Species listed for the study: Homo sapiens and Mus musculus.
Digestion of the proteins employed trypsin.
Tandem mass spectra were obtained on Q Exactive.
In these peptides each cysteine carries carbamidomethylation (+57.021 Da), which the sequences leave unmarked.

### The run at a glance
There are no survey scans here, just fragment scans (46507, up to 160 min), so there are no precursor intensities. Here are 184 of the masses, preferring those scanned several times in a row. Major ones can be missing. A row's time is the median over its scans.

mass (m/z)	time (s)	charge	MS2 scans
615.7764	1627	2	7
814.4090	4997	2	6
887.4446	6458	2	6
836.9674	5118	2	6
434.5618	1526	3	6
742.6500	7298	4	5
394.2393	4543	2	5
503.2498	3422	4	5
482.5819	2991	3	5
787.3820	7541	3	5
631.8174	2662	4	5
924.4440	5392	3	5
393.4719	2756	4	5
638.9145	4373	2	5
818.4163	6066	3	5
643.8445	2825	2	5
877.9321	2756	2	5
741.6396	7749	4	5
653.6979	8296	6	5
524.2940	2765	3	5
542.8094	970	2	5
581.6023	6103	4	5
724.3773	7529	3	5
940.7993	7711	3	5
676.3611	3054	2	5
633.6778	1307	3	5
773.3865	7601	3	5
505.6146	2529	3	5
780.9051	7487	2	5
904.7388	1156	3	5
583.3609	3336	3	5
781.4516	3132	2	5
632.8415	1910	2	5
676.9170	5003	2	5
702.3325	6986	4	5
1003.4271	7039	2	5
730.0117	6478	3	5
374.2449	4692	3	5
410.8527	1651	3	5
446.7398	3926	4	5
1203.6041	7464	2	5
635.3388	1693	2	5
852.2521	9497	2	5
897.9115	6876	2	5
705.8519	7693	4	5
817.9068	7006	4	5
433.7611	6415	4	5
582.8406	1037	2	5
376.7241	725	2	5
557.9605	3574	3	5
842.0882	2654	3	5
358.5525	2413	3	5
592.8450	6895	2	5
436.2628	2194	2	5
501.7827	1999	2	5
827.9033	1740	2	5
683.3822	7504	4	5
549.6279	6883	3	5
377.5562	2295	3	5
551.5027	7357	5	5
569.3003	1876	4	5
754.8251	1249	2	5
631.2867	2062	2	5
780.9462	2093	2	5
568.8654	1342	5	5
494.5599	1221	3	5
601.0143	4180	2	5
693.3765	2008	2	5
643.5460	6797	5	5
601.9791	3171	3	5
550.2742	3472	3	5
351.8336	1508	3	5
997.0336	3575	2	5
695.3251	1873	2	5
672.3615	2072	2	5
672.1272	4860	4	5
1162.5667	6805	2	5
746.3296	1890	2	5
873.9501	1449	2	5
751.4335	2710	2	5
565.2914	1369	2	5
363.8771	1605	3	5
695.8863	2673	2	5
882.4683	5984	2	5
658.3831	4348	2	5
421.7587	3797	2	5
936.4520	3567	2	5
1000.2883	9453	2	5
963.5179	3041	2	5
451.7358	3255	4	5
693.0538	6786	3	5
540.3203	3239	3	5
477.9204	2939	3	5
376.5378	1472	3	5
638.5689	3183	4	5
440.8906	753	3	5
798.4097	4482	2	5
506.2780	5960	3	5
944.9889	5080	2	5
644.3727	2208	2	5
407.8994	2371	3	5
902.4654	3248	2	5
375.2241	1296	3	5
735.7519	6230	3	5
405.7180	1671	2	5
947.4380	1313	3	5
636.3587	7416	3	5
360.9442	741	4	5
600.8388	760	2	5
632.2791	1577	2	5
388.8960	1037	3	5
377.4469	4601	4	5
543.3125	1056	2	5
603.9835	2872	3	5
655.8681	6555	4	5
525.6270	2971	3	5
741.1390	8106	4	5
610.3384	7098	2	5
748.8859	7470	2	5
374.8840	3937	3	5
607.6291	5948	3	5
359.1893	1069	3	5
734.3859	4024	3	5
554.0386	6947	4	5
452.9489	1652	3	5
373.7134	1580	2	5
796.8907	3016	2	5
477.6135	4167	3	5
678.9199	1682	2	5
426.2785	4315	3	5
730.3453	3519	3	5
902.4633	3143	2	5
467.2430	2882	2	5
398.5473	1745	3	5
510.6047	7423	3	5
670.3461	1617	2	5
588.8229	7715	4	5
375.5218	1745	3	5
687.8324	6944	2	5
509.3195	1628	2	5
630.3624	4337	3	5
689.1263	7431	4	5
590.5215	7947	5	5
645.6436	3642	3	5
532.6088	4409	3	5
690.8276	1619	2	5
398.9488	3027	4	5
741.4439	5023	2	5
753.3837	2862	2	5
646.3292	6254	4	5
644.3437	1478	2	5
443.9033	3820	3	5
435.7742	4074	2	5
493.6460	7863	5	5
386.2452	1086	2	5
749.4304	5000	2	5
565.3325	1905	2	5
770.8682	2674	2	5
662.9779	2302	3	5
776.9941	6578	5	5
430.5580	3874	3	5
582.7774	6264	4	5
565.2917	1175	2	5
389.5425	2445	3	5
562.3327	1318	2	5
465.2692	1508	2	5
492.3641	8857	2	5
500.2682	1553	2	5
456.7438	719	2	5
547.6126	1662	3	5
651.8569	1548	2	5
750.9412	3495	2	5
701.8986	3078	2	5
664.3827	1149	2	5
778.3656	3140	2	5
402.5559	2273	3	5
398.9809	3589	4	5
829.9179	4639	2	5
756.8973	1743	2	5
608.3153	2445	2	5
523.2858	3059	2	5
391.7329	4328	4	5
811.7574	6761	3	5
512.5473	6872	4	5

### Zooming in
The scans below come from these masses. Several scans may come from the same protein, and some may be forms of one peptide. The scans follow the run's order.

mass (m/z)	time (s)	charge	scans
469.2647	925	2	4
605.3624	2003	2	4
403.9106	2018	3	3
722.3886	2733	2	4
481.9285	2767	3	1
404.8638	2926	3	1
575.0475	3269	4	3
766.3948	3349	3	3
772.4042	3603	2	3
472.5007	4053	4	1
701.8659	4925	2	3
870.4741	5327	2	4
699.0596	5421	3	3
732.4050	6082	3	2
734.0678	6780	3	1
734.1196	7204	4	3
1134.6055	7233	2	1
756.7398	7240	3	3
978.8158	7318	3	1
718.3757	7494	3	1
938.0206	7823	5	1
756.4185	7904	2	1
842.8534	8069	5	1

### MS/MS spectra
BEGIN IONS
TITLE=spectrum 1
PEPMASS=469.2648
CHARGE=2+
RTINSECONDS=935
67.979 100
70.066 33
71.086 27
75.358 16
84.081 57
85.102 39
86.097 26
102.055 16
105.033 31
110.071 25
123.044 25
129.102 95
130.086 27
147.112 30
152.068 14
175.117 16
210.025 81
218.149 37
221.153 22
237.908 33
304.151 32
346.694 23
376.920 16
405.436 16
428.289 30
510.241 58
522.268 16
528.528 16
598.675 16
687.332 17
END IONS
Putative peptide: TRHDPLAK (prob. 99%)
Source protein: Small ribosomal subunit protein mS26 (MRPS26, Q9BYN8)
Fragment matches:
147.11: y1
218.15: y2
428.29: y4
510.24: b4
304.15: b5++
129.10: y1-H2O
130.09: y1-NH3
70.07: imm(P)
84.08: imm(K-NH3)
86.10: imm(L/I)
110.07: imm(H)

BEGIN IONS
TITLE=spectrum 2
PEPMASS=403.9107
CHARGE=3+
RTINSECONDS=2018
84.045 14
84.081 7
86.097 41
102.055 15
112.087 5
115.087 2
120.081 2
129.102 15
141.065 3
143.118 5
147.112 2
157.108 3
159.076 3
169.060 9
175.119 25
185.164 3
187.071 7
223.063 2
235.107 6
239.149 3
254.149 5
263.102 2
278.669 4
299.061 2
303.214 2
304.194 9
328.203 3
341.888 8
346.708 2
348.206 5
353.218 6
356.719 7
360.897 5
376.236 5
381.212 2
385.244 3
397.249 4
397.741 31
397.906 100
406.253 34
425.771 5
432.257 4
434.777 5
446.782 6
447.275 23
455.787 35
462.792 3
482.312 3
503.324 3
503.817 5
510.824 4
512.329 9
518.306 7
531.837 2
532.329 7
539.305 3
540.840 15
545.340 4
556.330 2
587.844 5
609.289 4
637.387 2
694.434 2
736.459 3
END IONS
Putative peptide: EGLVVRPQRR (prob. 99%)
Source protein: Small ribosomal subunit protein mS26 (MRPS26, Q9BYN8)
Fragment matches:
175.12: y1
556.33: y4
278.67: y4++
356.72: y5++
406.25: y6++
455.79: y7++
304.19: y7+++
512.33: y8++
341.89: y8+++
540.84: y9++
360.90: y9+++
187.07: b2
518.31: b9++
157.11: y1-H2O
539.31: y4-NH3
348.21: y5-NH3++
397.74: y6-NH3++
447.28: y7-NH3++
503.82: y8-NH3++
532.33: y9-NH3++
169.06: b2-H2O
381.21: b4-H2O
102.06: a1
159.08: a2
397.91: p-H2O+++
84.05: imm(E-H2O)
86.10: imm(L/I)
112.09: imm(R-NH3)

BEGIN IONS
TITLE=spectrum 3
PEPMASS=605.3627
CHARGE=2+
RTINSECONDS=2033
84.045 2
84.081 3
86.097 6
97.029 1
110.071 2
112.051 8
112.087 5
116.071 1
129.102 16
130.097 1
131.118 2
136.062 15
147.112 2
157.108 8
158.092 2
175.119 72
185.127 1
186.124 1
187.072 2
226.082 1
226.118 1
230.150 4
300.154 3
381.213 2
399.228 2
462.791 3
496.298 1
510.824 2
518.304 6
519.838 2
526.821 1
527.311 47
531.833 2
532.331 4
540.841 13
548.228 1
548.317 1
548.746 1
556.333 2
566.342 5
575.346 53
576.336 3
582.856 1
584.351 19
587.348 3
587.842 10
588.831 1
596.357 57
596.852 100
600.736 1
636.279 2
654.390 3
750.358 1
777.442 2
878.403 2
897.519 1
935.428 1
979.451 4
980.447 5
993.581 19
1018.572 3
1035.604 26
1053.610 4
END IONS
Same neutral mass as scan 2, in a different charge state and at about the same time. Shared peaks include scan 2's b2, b9++, y1, y4 and y9++.
Putative peptide: EGLVVRPQRR (prob. 90%)
Source protein: Small ribosomal subunit protein mS26 (MRPS26, Q9BYN8)
Fragment matches:
175.12: y1
556.33: y4
540.84: y9++
187.07: b2
300.15: b3
399.23: b4
654.39: b6
1035.60: b9
518.30: b9++
157.11: y1-H2O
158.09: y1-NH3
532.33: y9-NH3++
381.21: b4-H2O
1018.57: b9-NH3
596.36: p-H2O++
596.85: p-NH3++
226.12: int(PQ)
84.05: imm(E-H2O)
86.10: imm(L/I)
112.09: imm(R-NH3)

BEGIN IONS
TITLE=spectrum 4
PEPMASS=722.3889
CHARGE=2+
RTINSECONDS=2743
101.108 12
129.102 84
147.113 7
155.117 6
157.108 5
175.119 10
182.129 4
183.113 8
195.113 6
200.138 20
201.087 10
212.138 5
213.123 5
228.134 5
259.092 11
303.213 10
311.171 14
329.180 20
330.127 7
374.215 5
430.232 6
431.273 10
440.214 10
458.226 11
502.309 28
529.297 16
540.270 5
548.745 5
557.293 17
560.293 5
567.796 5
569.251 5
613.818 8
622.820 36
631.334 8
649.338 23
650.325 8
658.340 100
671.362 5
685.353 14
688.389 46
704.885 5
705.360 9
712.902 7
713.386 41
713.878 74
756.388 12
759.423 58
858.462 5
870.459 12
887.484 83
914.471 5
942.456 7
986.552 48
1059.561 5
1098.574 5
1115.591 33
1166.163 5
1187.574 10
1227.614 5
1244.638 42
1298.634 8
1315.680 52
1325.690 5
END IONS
Putative peptide: KAEEVQAWAQRK (prob. 99%)
Source protein: Small ribosomal subunit protein mS26 (MRPS26, Q9BYN8)
Fragment matches:
147.11: y1
303.21: y2
431.27: y3
502.31: y4
688.39: y5
759.42: y6
887.48: y7
986.55: y8
1115.59: y9
1244.64: y10
622.82: y10++
1315.68: y11
658.34: y11++
200.14: b2
329.18: b3
458.23: b4
557.29: b5
685.35: b6
756.39: b7
942.46: b8
649.34: b11++
129.10: y1-H2O
671.36: y5-NH3
870.46: y7-NH3
1098.57: y9-NH3
1227.61: y10-NH3
613.82: y10-H2O++
1298.63: y11-NH3
182.13: b2-H2O
183.11: b2-NH3
311.17: b3-H2O
440.21: b4-H2O
540.27: b5-NH3
101.11: a1
430.23: a4
529.30: a5
914.47: a8
713.39: p-H2O++
713.88: p-NH3++
201.09: int(AE)
228.13: int(VQ)
259.09: int(EE)
330.13: int(AEE)

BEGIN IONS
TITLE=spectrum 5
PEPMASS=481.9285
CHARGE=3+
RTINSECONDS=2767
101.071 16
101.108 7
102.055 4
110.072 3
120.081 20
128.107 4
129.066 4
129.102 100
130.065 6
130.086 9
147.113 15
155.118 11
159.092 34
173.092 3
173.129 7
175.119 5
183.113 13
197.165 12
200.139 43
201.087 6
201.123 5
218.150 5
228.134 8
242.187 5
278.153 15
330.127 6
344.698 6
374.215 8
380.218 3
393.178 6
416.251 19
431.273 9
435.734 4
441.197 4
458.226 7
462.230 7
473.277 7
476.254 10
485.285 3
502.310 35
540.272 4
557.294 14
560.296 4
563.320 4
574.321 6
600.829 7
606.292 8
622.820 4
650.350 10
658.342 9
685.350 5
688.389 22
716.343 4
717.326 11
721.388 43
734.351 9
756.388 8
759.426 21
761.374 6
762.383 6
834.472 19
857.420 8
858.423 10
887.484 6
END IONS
Same neutral mass as scan 4, at another charge and at about the same time. The peaks in common include scan 4's y1, y3, y4, y5, y6, y7, y10++ and y11++.
Putative peptide: KAEEVQAWAQRK (prob. 99%)
Source protein: Small ribosomal subunit protein mS26 (MRPS26, Q9BYN8)
Fragment matches:
147.11: y1
431.27: y3
502.31: y4
688.39: y5
344.70: y5++
759.43: y6
380.22: y6++
887.48: y7
622.82: y10++
658.34: y11++
200.14: b2
458.23: b4
557.29: b5
685.35: b6
756.39: b7
129.10: y1-H2O
130.09: y1-NH3
485.29: y4-NH3
435.73: y7-NH3++
183.11: b2-NH3
441.20: b4-NH3
540.27: b5-NH3
101.11: a1
476.25: p-NH3+++
330.13: int(AEE)
101.07: imm(Q)
102.06: imm(E)
159.09: imm(W)

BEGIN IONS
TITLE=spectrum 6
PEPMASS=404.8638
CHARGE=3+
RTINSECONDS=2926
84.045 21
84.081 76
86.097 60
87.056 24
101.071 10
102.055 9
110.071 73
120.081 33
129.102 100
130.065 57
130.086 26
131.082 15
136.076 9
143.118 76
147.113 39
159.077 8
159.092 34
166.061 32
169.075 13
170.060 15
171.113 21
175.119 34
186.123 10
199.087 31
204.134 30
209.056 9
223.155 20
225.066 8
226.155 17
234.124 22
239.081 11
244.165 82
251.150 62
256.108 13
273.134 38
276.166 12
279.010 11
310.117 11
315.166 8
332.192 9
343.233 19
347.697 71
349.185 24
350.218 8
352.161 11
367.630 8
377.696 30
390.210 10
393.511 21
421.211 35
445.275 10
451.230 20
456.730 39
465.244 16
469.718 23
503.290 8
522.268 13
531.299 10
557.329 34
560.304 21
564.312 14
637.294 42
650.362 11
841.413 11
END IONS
Putative peptide: NWASGHDLQGK (prob. 99%)
Source protein: NADH dehydrogenase [ubiquinone] 1 alpha subcomplex subunit 7 (NDUFA7, O95182)
Fragment matches:
147.11: y1
204.13: y2
332.19: y3
445.28: y4
560.30: y5
349.19: y6++
377.70: y7++
841.41: y8
421.21: y8++
456.73: y9++
129.10: y1-H2O
130.09: y1-NH3
186.12: y2-H2O
315.17: y3-NH3
87.06: a1
273.13: a2
310.12: int(GHD)
84.05: imm(Q-NH3)
84.08: imm(K-NH3)
86.10: imm(L/I)
101.07: imm(Q)
110.07: imm(H)
159.09: imm(W)

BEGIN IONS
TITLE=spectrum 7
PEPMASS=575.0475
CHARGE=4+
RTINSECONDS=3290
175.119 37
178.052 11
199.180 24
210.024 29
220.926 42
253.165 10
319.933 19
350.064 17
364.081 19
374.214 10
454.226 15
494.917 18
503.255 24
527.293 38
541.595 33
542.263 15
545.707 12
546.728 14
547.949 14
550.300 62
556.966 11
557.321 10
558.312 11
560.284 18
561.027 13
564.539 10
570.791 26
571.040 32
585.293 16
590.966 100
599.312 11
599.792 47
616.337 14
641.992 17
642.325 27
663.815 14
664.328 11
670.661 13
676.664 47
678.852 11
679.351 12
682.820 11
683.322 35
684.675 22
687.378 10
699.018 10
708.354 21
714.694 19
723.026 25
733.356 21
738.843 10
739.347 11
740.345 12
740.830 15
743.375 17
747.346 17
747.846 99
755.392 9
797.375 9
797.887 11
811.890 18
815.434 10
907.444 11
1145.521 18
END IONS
Putative peptide: LRQEEREQEQRQALEQAR (prob. 99%)
Source protein: Small ribosomal subunit protein mS26 (MRPS26, Q9BYN8)
Fragment matches:
175.12: y1
374.21: y3
503.26: y4
616.34: y5
687.38: y6
815.43: y7
550.30: y9++
678.85: y11++
743.38: y12++
547.95: y13+++
590.97: y14+++
676.66: y16+++
527.29: b4
599.79: b9++
663.82: b10++
494.92: b11+++
641.99: b15+++
684.68: b16+++
708.35: b17+++
599.31: y5-NH3
253.17: b2-NH3
733.36: b11-NH3++
570.79: p-NH3++++
542.26: int(QEQR)
571.04: p-NH3++++ iso1
642.33: b15+++ iso1
679.35: y11++ iso1

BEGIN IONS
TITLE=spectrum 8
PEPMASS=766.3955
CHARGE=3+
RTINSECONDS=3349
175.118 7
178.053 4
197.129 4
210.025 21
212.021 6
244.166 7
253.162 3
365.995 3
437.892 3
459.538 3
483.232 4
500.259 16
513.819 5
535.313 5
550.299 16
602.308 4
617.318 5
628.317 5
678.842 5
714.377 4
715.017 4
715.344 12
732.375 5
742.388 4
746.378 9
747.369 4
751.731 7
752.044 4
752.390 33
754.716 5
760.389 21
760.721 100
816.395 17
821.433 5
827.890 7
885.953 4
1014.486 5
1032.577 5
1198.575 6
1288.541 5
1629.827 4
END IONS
Same neutral mass as scan 7, in a different charge state. Recurring here: that scan's y1, y9++ and y11++.
Putative peptide: LRQEEREQEQRQALEQAR (prob. 90%)
Source protein: Small ribosomal subunit protein mS26 (MRPS26, Q9BYN8)
Fragment matches:
175.12: y1
550.30: y9++
678.84: y11++
821.43: y13++
885.95: y14++
1014.49: y16++
1198.58: b9
253.16: b2-NH3
760.39: p-H2O+++
760.72: p-NH3+++

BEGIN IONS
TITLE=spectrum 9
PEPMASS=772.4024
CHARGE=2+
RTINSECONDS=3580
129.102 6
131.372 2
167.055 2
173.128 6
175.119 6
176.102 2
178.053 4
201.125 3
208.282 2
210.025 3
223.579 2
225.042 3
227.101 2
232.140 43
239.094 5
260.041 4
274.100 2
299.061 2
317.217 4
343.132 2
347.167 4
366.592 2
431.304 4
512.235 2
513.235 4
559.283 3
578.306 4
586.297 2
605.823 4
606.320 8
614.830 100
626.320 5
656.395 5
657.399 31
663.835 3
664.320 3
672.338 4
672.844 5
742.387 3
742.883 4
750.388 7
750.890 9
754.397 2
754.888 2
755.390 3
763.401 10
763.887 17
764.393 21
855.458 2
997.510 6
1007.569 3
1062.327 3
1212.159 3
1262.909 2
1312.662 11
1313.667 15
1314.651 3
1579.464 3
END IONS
Putative peptide: TVDGPSGKLWRDGR (prob. 99%)
Source protein: Glyceraldehyde-3-phosphate dehydrogenase (GAPDH, P04406)
Fragment matches:
175.12: y1
232.14: y2
347.17: y3
614.83: y11++
672.34: y12++
201.13: b2
855.46: b9
1312.66: b12
605.82: y11-H2O++
606.32: y11-NH3++
663.84: y12-NH3++
173.13: a2
763.40: p-H2O++
763.89: p-NH3++
672.84: y12++ iso1
764.39: p-NH3++ iso1
1313.67: b12 iso1

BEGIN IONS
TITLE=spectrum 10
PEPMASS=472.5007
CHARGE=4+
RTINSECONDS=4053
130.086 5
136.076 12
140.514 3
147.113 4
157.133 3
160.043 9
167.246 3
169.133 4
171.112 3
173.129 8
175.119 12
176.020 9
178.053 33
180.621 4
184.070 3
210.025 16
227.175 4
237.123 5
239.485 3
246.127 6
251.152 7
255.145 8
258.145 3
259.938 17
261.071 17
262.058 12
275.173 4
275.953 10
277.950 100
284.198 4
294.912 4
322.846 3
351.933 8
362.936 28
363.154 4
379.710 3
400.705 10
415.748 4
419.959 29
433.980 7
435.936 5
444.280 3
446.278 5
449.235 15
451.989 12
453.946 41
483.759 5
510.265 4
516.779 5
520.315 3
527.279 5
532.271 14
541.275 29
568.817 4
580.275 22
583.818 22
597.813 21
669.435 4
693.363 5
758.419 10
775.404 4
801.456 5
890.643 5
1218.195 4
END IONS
Putative peptide: DGRRESVPPSIIMSSQK (prob. 90%)
Source protein: NADH dehydrogenase [ubiquinone] 1 alpha subcomplex subunit 7 (NDUFA7, O95182)
Fragment matches:
147.11: y1
275.17: y2
449.24: y4
580.28: y5
693.36: y6
400.71: b7++
541.28: b10++
597.81: b11++
130.09: y1-NH3
258.15: y2-NH3
532.27: b10-H2O++

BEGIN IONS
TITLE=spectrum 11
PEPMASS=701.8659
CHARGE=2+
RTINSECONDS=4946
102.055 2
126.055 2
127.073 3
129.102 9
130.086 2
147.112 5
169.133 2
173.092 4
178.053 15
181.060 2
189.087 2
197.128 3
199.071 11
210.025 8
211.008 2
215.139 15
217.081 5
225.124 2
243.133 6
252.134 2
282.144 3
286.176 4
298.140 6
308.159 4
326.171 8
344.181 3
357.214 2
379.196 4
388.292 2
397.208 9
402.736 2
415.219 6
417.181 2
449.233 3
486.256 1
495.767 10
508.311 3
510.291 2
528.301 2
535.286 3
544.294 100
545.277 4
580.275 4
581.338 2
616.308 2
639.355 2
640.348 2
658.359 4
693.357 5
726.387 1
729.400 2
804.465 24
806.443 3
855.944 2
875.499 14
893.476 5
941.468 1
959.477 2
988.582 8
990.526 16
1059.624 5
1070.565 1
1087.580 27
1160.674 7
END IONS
Against scan 10, the neutral mass is about 484.26 Da lighter. Shared peaks include scan 10's y1, y4, y5 and y6.
Putative peptide: ESVPPSIIMSSQK (prob. 99%)
Source protein: NADH dehydrogenase [ubiquinone] 1 alpha subcomplex subunit 7 (NDUFA7, O95182)
Fragment matches:
147.11: y1
449.23: y4
580.28: y5
693.36: y6
806.44: y7
893.48: y8
990.53: y9
495.77: y9++
1087.58: y10
544.29: y10++
217.08: b2
129.10: y1-H2O
130.09: y1-NH3
535.29: y10-H2O++
199.07: b2-H2O
298.14: b3-H2O
102.06: a1
189.09: a2
169.13: int(VP-CO)
197.13: int(VP)
282.14: int(PPS)
508.31: int(PPSII)
639.36: int(PPSIIM)
Likely also present: EITALAPSTMKIK (2+, m/z 701.90): b2 243.13, b3 344.18, y3 388.29, b4 415.22, b5 528.30, y7 804.47, y8 875.50, y9 988.58, y10 1059.62, y11 1160.67

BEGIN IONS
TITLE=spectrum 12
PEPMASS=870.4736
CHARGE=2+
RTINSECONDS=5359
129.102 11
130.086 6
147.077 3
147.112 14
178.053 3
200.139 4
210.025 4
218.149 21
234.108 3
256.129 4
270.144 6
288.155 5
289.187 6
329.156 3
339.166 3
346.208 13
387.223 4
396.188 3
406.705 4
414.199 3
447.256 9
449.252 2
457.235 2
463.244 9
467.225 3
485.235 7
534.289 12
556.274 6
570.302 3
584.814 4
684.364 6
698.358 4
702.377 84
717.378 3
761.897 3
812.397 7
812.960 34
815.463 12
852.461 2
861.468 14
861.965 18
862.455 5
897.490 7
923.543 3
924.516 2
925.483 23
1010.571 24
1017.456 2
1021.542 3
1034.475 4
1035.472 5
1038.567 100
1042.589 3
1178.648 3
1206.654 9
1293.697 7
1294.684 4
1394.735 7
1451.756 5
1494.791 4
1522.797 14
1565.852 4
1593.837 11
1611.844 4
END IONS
Putative peptide: DGRGALQNIIPASTGAAK (prob. 99%)
Source protein: Glyceraldehyde-3-phosphate dehydrogenase (GAPDH, P04406)
Fragment matches:
147.11: y1
218.15: y2
289.19: y3
346.21: y4
447.26: y5
534.29: y6
702.38: y8
815.46: y9
1042.59: y11
812.96: y17++
329.16: b3
570.30: b6
698.36: b7
812.40: b8
925.48: b9
463.24: b9++
1038.57: b10
1206.65: b12
1293.70: b13
1394.74: b14
1451.76: b15
1522.80: b16
761.90: b16++
1593.84: b17
129.10: y1-H2O
130.09: y1-NH3
200.14: y2-H2O
684.36: y8-H2O
1021.54: b10-NH3
717.38: b15-H2O++
897.49: a9
1010.57: a10
1494.79: a16
861.47: p-H2O++
861.97: p-NH3++
256.13: int(PAS)
414.20: int(PASTG)
485.24: int(PASTGA)

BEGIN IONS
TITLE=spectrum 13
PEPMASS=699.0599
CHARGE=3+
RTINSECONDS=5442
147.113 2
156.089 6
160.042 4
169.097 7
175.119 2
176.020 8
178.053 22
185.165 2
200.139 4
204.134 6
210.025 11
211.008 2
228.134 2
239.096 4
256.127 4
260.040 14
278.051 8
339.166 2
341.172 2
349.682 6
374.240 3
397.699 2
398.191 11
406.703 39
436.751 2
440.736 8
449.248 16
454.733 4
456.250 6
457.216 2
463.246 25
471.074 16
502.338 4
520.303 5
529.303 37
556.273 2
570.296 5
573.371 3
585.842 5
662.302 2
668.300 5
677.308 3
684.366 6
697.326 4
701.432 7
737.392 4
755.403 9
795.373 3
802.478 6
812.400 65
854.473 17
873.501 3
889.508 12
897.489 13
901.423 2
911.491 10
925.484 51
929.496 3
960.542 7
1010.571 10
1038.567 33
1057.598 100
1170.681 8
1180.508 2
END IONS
Relative to scan 12, this peptide measures about 355.23 Da heavier. Recurring here: scan 12's b6, b8, b9, b9++, b10 and y1. Moved by the same mass: that scan's y2 to 573.37 (y6 here), y4 to 701.43 (y8 here), y5 to 802.48 (y9 here), y6 to 889.51 (y10 here), y8 to 1057.60 (y12 here).
Putative peptide: DGRGALQNIIPASTGAAKAVGK (prob. 99%)
Source protein: Glyceraldehyde-3-phosphate dehydrogenase (GAPDH, P04406)
Fragment matches:
147.11: y1
204.13: y2
374.24: y4
502.34: y5
573.37: y6
701.43: y8
802.48: y9
889.51: y10
960.54: y11
1057.60: y12
529.30: y12++
1170.68: y13
585.84: y13++
457.22: b5
570.30: b6
349.68: b7++
812.40: b8
406.70: b8++
925.48: b9
463.25: b9++
1038.57: b10
520.30: y12-H2O++
341.17: b7-NH3++
795.37: b8-NH3
397.70: b8-H2O++
398.19: b8-NH3++
454.73: b9-NH3++
897.49: a9
1010.57: a10
169.10: int(PA)
200.14: int(AK)
228.13: int(NI)
256.13: int(PAS)

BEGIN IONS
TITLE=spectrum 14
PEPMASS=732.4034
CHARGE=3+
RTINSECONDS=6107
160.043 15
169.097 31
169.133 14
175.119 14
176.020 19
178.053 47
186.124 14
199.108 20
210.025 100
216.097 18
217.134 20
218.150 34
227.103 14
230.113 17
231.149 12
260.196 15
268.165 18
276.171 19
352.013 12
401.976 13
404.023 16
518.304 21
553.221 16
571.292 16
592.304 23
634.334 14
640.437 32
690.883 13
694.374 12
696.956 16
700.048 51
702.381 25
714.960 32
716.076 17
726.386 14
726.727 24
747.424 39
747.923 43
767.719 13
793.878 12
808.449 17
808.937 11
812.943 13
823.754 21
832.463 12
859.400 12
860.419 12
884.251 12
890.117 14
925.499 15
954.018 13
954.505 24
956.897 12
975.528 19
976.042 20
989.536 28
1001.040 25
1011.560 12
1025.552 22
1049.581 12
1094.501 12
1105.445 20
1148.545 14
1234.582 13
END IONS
Against scan 12, the neutral mass is about 455.26 Da heavier. The peaks in common include that scan's y2 and y8. Shifted by that mass, divided by the ion's charge: scan 12's b6 to 1025.55 (b9 here), b9++ to 690.88 (b12++ here), b16++ to 989.54 (b19++ here).
Putative peptide: LWRDGRGALQNIIPASTGAAK (prob. 90%)
Source protein: Glyceraldehyde-3-phosphate dehydrogenase (GAPDH, P04406)
Fragment matches:
218.15: y2
702.38: y8
571.29: b4
1025.55: b9
634.33: b11++
690.88: b12++
747.42: b13++
925.50: b17++
954.02: b18++
989.54: b19++
726.73: p-NH3+++
747.92: b13++ iso1

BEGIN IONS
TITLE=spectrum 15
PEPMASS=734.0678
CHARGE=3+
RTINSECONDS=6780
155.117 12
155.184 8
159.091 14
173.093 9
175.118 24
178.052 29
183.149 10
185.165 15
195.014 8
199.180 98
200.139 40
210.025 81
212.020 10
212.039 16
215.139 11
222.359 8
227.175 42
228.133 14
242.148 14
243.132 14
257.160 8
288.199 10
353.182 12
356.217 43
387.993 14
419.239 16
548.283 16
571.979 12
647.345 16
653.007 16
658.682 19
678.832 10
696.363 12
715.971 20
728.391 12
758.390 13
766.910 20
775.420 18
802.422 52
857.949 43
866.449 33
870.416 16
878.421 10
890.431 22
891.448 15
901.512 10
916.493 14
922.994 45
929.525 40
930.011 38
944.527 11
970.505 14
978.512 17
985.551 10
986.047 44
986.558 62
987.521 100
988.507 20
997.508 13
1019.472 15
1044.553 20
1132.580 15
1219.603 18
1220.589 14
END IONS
Putative peptide: LIELQAGKKSLEDQVEMLR (prob. 90%)
Source protein: Glucosidase 2 subunit beta (PRKCSH, P14314)
Fragment matches:
175.12: y1
288.20: y2
419.24: y3
548.28: y4
647.35: y5
775.42: y6
890.43: y7
1019.47: y8
1132.58: y9
1219.60: y10
766.91: y13++
802.42: y14++
866.45: y15++
922.99: y16++
987.52: y17++
658.68: y17+++
227.18: b2
356.22: b3
758.39: y6-NH3
857.95: y15-NH3++
978.51: y17-H2O++
199.18: a2
728.39: p-NH3+++
200.14: int(QV-CO)
215.14: int(IE-CO)
228.13: int(QV)
242.15: int(LQ)
243.13: int(IE)
257.16: int(AGK)

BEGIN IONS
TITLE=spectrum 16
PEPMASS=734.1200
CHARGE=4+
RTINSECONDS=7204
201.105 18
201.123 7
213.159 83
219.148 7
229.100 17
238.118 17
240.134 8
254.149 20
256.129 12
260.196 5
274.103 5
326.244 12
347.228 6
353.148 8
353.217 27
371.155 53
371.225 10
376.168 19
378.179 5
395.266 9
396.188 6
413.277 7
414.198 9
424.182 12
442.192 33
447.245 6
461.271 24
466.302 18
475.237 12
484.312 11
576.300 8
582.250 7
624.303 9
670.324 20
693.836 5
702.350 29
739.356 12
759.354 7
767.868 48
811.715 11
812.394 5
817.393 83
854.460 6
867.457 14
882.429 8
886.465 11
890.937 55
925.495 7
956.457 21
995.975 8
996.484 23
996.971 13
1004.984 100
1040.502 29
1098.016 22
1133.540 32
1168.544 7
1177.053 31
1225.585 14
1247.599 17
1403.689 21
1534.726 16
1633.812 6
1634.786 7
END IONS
Putative peptide: VIISAPSADAPMFVMGVNHEKYDNSLK (prob. 99%)
Source protein: Glyceraldehyde-3-phosphate dehydrogenase (GAPDH, P04406)
Fragment matches:
260.20: y2
347.23: y3
461.27: y4
576.30: y5
739.36: y6
867.46: y7
1247.60: y10
624.30: y10++
1403.69: y12
702.35: y12++
1534.73: y13
767.87: y13++
1633.81: y14
890.94: y15++
956.46: y16++
1004.98: y17++
670.32: y17+++
1040.50: y18++
1098.02: y19++
1177.05: y21++
1225.59: y22++
213.16: b2
326.24: b3
413.28: b4
484.31: b5
854.46: b9
925.50: b10
693.84: y12-NH3++
759.35: y13-NH3++
882.43: y15-NH3++
995.98: y17-H2O++
1168.54: y21-NH3++
395.27: b4-H2O
466.30: b5-H2O
201.11: int(PM-CO)
201.12: int(IS)
229.10: int(PM)
238.12: int(SAP-H2O)
256.13: int(SAP)
274.10: int(SAD)
371.16: int(PSAD)
376.17: int(PMF)
442.19: int(PSADA)
475.24: int(PMFV)

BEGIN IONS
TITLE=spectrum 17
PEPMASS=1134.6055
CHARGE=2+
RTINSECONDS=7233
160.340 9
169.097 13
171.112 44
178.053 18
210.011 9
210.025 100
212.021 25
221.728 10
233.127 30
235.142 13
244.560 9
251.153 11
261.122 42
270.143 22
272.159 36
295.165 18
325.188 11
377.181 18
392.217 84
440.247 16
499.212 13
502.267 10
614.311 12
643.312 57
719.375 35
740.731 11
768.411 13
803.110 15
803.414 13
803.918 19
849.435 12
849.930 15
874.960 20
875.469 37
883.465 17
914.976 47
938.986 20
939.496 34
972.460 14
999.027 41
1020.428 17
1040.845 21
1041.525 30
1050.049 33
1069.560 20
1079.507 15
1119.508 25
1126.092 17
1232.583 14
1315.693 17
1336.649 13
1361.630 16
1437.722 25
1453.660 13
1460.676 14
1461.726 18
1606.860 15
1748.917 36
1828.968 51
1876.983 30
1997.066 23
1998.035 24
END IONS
Putative peptide: AVTPAPPIKRWELSSDQPYL (prob. 90%)
Source protein: NADH dehydrogenase [ubiquinone] 1 alpha subcomplex subunit 7 (NDUFA7, O95182)
Fragment matches:
295.17: y2
392.22: y3
1828.97: y15
914.98: y15++
1997.07: y17
999.03: y17++
171.11: b2
272.16: b3
440.25: b5
1748.92: b16
874.96: b16++
1876.98: b17
938.99: b17++
502.27: y4-H2O
1126.09: p-NH3++
270.14: int(TPA)
875.47: b16++ iso1

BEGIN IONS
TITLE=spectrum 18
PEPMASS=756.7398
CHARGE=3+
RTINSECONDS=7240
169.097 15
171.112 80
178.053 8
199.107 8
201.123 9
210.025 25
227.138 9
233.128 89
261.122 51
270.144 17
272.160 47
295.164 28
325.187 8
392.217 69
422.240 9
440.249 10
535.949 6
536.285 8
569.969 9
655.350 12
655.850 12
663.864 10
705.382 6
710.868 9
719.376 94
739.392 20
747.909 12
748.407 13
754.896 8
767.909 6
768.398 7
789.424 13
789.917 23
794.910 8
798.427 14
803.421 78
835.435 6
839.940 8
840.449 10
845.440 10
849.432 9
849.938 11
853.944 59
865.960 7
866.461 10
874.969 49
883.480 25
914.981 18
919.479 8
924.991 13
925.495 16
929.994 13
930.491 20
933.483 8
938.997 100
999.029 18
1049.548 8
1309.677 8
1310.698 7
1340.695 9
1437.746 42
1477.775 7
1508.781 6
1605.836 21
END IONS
Same neutral mass as scan 17, in a different charge state and at about the same time. The peaks in common include scan 17's b3, b5, b16++, b17++, y2, y3, y15++ and y17++.
Putative peptide: AVTPAPPIKRWELSSDQPYL (prob. 90%)
Source protein: NADH dehydrogenase [ubiquinone] 1 alpha subcomplex subunit 7 (NDUFA7, O95182)
Fragment matches:
295.16: y2
392.22: y3
866.46: y14++
914.98: y15++
999.03: y17++
1049.55: y18++
171.11: b2
272.16: b3
440.25: b5
874.97: b16++
939.00: b17++
422.24: b5-H2O
865.96: b16-H2O++
929.99: b17-H2O++
930.49: b17-NH3++
270.14: int(TPA)

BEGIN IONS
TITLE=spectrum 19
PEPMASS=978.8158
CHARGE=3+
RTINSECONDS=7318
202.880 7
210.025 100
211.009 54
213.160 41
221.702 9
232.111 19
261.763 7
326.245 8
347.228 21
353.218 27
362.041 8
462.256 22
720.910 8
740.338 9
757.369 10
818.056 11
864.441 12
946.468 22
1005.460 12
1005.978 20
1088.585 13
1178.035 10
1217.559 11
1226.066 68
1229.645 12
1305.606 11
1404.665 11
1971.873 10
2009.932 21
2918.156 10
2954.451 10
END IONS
Relative to scan 16, the neutral mass is about 0.97 Da heavier. Recurring here: that scan's b2, b3 and y3. Moved by the same mass, divided by the ion's charge: that scan's y4 to 462.26, y6 to 740.34, y12 to 1404.67, y17++ to 1005.46, y22++ to 1226.07.
Putative peptide: VIISAPSADAPMFVMGVNHEKYDN(deam)SLK (prob. 90%)
Source protein: Glyceraldehyde-3-phosphate dehydrogenase (GAPDH, P04406)
Fragment matches:
347.23: y3
462.26: y4
740.34: y6
1404.67: y12
2009.93: y17
1005.46: y17++
1226.07: y22++
213.16: b2
326.25: b3
1217.56: y22-NH3++

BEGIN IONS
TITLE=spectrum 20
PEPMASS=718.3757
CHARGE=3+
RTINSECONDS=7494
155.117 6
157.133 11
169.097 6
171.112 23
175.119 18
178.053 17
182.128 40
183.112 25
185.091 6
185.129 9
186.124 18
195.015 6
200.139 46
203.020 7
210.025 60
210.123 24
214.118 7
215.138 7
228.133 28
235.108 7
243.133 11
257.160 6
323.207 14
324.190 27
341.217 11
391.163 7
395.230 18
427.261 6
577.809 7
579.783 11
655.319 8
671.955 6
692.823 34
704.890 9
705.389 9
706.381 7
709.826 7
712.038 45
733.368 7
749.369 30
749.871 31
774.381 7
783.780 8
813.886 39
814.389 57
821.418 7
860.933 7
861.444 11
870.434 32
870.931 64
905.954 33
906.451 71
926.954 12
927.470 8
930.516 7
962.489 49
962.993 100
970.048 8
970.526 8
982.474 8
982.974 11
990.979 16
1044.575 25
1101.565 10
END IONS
Putative peptide: QVLALELPEALCRECPPR selected as M+2 (prob. 99%)
Source protein: Peptide deformylase, mitochondrial (PDF, Q9HBH1)
Fragment matches:
175.12: y1
814.39: y6
579.78: y9++
692.82: y11++
749.37: y12++
813.89: y13++
870.43: y14++
905.95: y15++
962.49: y16++
228.13: b2
341.22: b3
210.12: b2-H2O
323.21: b3-H2O
324.19: b3-NH3
395.23: b4-NH3
200.14: a2
712.04: p-NH3+++
157.13: int(LA-CO)
185.13: int(LA)
215.14: int(LE-CO)
243.13: int(LE)
749.87: y12++ iso1
870.93: y14++ iso1
906.45: y15++ iso1
962.99: y16++ iso1

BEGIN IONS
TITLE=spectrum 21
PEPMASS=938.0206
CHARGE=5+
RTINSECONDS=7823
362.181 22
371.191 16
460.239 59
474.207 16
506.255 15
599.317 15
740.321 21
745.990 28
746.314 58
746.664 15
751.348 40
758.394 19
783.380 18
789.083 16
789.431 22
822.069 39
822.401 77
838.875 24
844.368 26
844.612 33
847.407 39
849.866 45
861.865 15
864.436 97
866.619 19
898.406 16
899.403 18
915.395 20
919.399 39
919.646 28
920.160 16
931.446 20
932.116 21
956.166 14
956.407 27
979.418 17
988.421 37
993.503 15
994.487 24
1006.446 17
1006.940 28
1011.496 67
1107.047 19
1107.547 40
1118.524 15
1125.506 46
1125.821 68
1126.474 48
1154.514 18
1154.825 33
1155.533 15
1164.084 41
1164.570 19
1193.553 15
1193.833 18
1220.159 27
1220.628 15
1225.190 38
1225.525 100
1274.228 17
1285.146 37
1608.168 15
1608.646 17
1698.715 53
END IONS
Putative peptide: QHPQPYIFPDSPGGTSYERYDCYKVPEWCLDDWHPSEK selected as M+2 (prob. 90%)
Source protein: NADH dehydrogenase [ubiquinone] 1 beta subcomplex subunit 9 (NDUFB9, Q9Y6M9)
Fragment matches:
460.24: y4
783.38: y6
898.41: y7
1698.72: y13
849.87: y13++
899.40: y14++
1125.51: y27+++
1154.51: y28+++
1225.19: y30+++
1274.23: y31+++
751.35: b6
864.44: b7
1011.50: b8
506.26: b8++
474.21: b4-NH3
847.41: b7-NH3
993.50: b8-H2O
994.49: b8-NH3
599.32: int(PQPYI)
1225.53: y30+++ iso1

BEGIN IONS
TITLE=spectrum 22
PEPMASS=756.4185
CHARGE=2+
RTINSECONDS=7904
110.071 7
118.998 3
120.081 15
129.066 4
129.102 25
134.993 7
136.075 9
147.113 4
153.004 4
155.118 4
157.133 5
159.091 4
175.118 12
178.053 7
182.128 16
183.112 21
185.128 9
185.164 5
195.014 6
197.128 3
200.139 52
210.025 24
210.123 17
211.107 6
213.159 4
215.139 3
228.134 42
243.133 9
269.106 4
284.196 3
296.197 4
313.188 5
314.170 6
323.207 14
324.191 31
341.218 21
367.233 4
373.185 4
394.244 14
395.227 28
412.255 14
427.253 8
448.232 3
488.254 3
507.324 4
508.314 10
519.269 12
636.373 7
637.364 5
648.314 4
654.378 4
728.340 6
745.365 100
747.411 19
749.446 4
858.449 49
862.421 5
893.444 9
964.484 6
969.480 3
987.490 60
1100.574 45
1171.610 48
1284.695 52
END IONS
Putative peptide: QVLALELPEALCR (prob. 99%)
Source protein: Peptide deformylase, mitochondrial (PDF, Q9HBH1)
Fragment matches:
175.12: y1
448.23: y3
519.27: y4
648.31: y5
745.37: y6
373.19: y6++
858.45: y7
987.49: y8
1100.57: y9
1171.61: y10
1284.70: y11
228.13: b2
341.22: b3
412.26: b4
654.38: b6
728.34: y6-NH3
969.48: y8-H2O
210.12: b2-H2O
211.11: b2-NH3
323.21: b3-H2O
324.19: b3-NH3
394.24: b4-H2O
395.23: b4-NH3
507.32: b5-H2O
508.31: b5-NH3
636.37: b6-H2O
749.45: b7-H2O
200.14: a2
747.41: p-H2O++
157.13: int(LA-CO)
185.13: int(LA)
185.16: int(VL-CO)
213.16: int(VL)
215.14: int(LE-CO)
243.13: int(LE)
284.20: int(VLA)
314.17: int(ALE)
427.25: int(LALE)

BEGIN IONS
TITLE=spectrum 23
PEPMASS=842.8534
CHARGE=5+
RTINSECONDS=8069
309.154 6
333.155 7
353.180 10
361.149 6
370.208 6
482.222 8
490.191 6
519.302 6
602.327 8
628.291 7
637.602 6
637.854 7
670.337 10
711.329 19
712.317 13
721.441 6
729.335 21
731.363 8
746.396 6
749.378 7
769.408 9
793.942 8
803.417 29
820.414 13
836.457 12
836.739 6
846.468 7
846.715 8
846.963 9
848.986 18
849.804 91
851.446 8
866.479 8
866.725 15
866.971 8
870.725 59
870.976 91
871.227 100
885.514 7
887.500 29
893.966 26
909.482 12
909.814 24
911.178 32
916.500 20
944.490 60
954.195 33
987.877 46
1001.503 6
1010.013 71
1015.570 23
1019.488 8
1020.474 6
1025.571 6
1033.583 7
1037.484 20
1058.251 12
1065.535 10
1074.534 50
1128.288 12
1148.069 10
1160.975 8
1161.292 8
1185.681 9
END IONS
Putative peptide: QLQEETPPGGPLTEALPPARKEGDLPPLWWYIVTRPR selected as M+2 (prob. 90%)
Source protein: NADH dehydrogenase [ubiquinone] 1 beta subcomplex subunit 9 (NDUFB9, Q9Y6M9)
Fragment matches:
848.99: y13++
849.80: y21+++
887.50: y22+++
911.18: y23+++
954.20: y24+++
987.88: y25+++
1025.57: y26+++
1128.29: y30+++
370.21: b3
628.29: b5
729.34: b6
1037.48: b10
353.18: b3-NH3
482.22: b4-NH3
711.33: b6-H2O
712.32: b6-NH3
1019.49: b10-H2O
1020.47: b10-NH3
309.15: int(PPGG)

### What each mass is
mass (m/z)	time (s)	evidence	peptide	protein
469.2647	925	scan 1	TRHDPLAK	MRPS26
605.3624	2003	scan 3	EGLVVRPQRR	MRPS26
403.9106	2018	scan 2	EGLVVRPQRR	MRPS26
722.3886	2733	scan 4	KAEEVQAWAQRK	MRPS26
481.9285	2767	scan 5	KAEEVQAWAQRK	MRPS26
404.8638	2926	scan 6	NWASGHDLQGK	NDUFA7
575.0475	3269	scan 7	LRQEEREQEQRQALEQAR	MRPS26
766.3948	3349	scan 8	LRQEEREQEQRQALEQAR	MRPS26
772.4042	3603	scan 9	TVDGPSGKLWRDGR	GAPDH
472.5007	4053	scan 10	DGRRESVPPSIIMSSQK	NDUFA7
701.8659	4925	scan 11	ESVPPSIIMSSQK	NDUFA7
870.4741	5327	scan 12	DGRGALQNIIPASTGAAK	GAPDH
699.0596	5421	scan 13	DGRGALQNIIPASTGAAKAVGK	GAPDH
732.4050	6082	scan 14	LWRDGRGALQNIIPASTGAAK	GAPDH
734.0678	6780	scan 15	LIELQAGKKSLEDQVEMLR	PRKCSH
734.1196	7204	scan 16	VIISAPSADAPMFVMGVNHEKYDNSLK	GAPDH
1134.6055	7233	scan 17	AVTPAPPIKRWELSSDQPYL	NDUFA7
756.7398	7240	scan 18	AVTPAPPIKRWELSSDQPYL	NDUFA7
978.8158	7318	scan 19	VIISAPSADAPMFVMGVNHEKYDN(deam)SLK	GAPDH
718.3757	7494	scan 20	QVLALELPEALCRECPPR selected as M+2	PDF
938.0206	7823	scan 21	QHPQPYIFPDSPGGTSYERYDCYKVPEWCLDDWHPSEK selected as M+2	NDUFB9
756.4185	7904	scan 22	QVLALELPEALCR	PDF
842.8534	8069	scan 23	QLQEETPPGGPLTEALPPARKEGDLPPLWWYIVTRPR selected as M+2	NDUFB9

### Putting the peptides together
- Scans 1, 2, 3, 4, 5, 7 and 8: 4 peptides of Small ribosomal subunit protein mS26 (MRPS26, Q9BYN8). These scans cover residues 29-36, 124-153 and 194-203 of its 205 residues.
- Scans 6, 10, 11, 17 and 18: 4 peptides of NADH dehydrogenase [ubiquinone] 1 alpha subcomplex subunit 7 (NDUFA7, O95182). These scans cover residues 13-23, 58-74 and 94-113 of its 113 residues.
- Scans 9, 12, 13, 14, 16 and 19: 5 peptides of Glyceraldehyde-3-phosphate dehydrogenase (GAPDH, P04406). These scans cover residues 119-145 and 187-219 of its 335 residues.
- Scans 20 and 22: 2 peptides of Peptide deformylase, mitochondrial (PDF, Q9HBH1). These scans cover residues 121-138 of its 243 residues.
- Scans 21 and 23: 2 peptides of NADH dehydrogenase [ubiquinone] 1 beta subcomplex subunit 9 (NDUFB9, Q9Y6M9). These scans cover residues 75-112 and 139-175 of its 179 residues.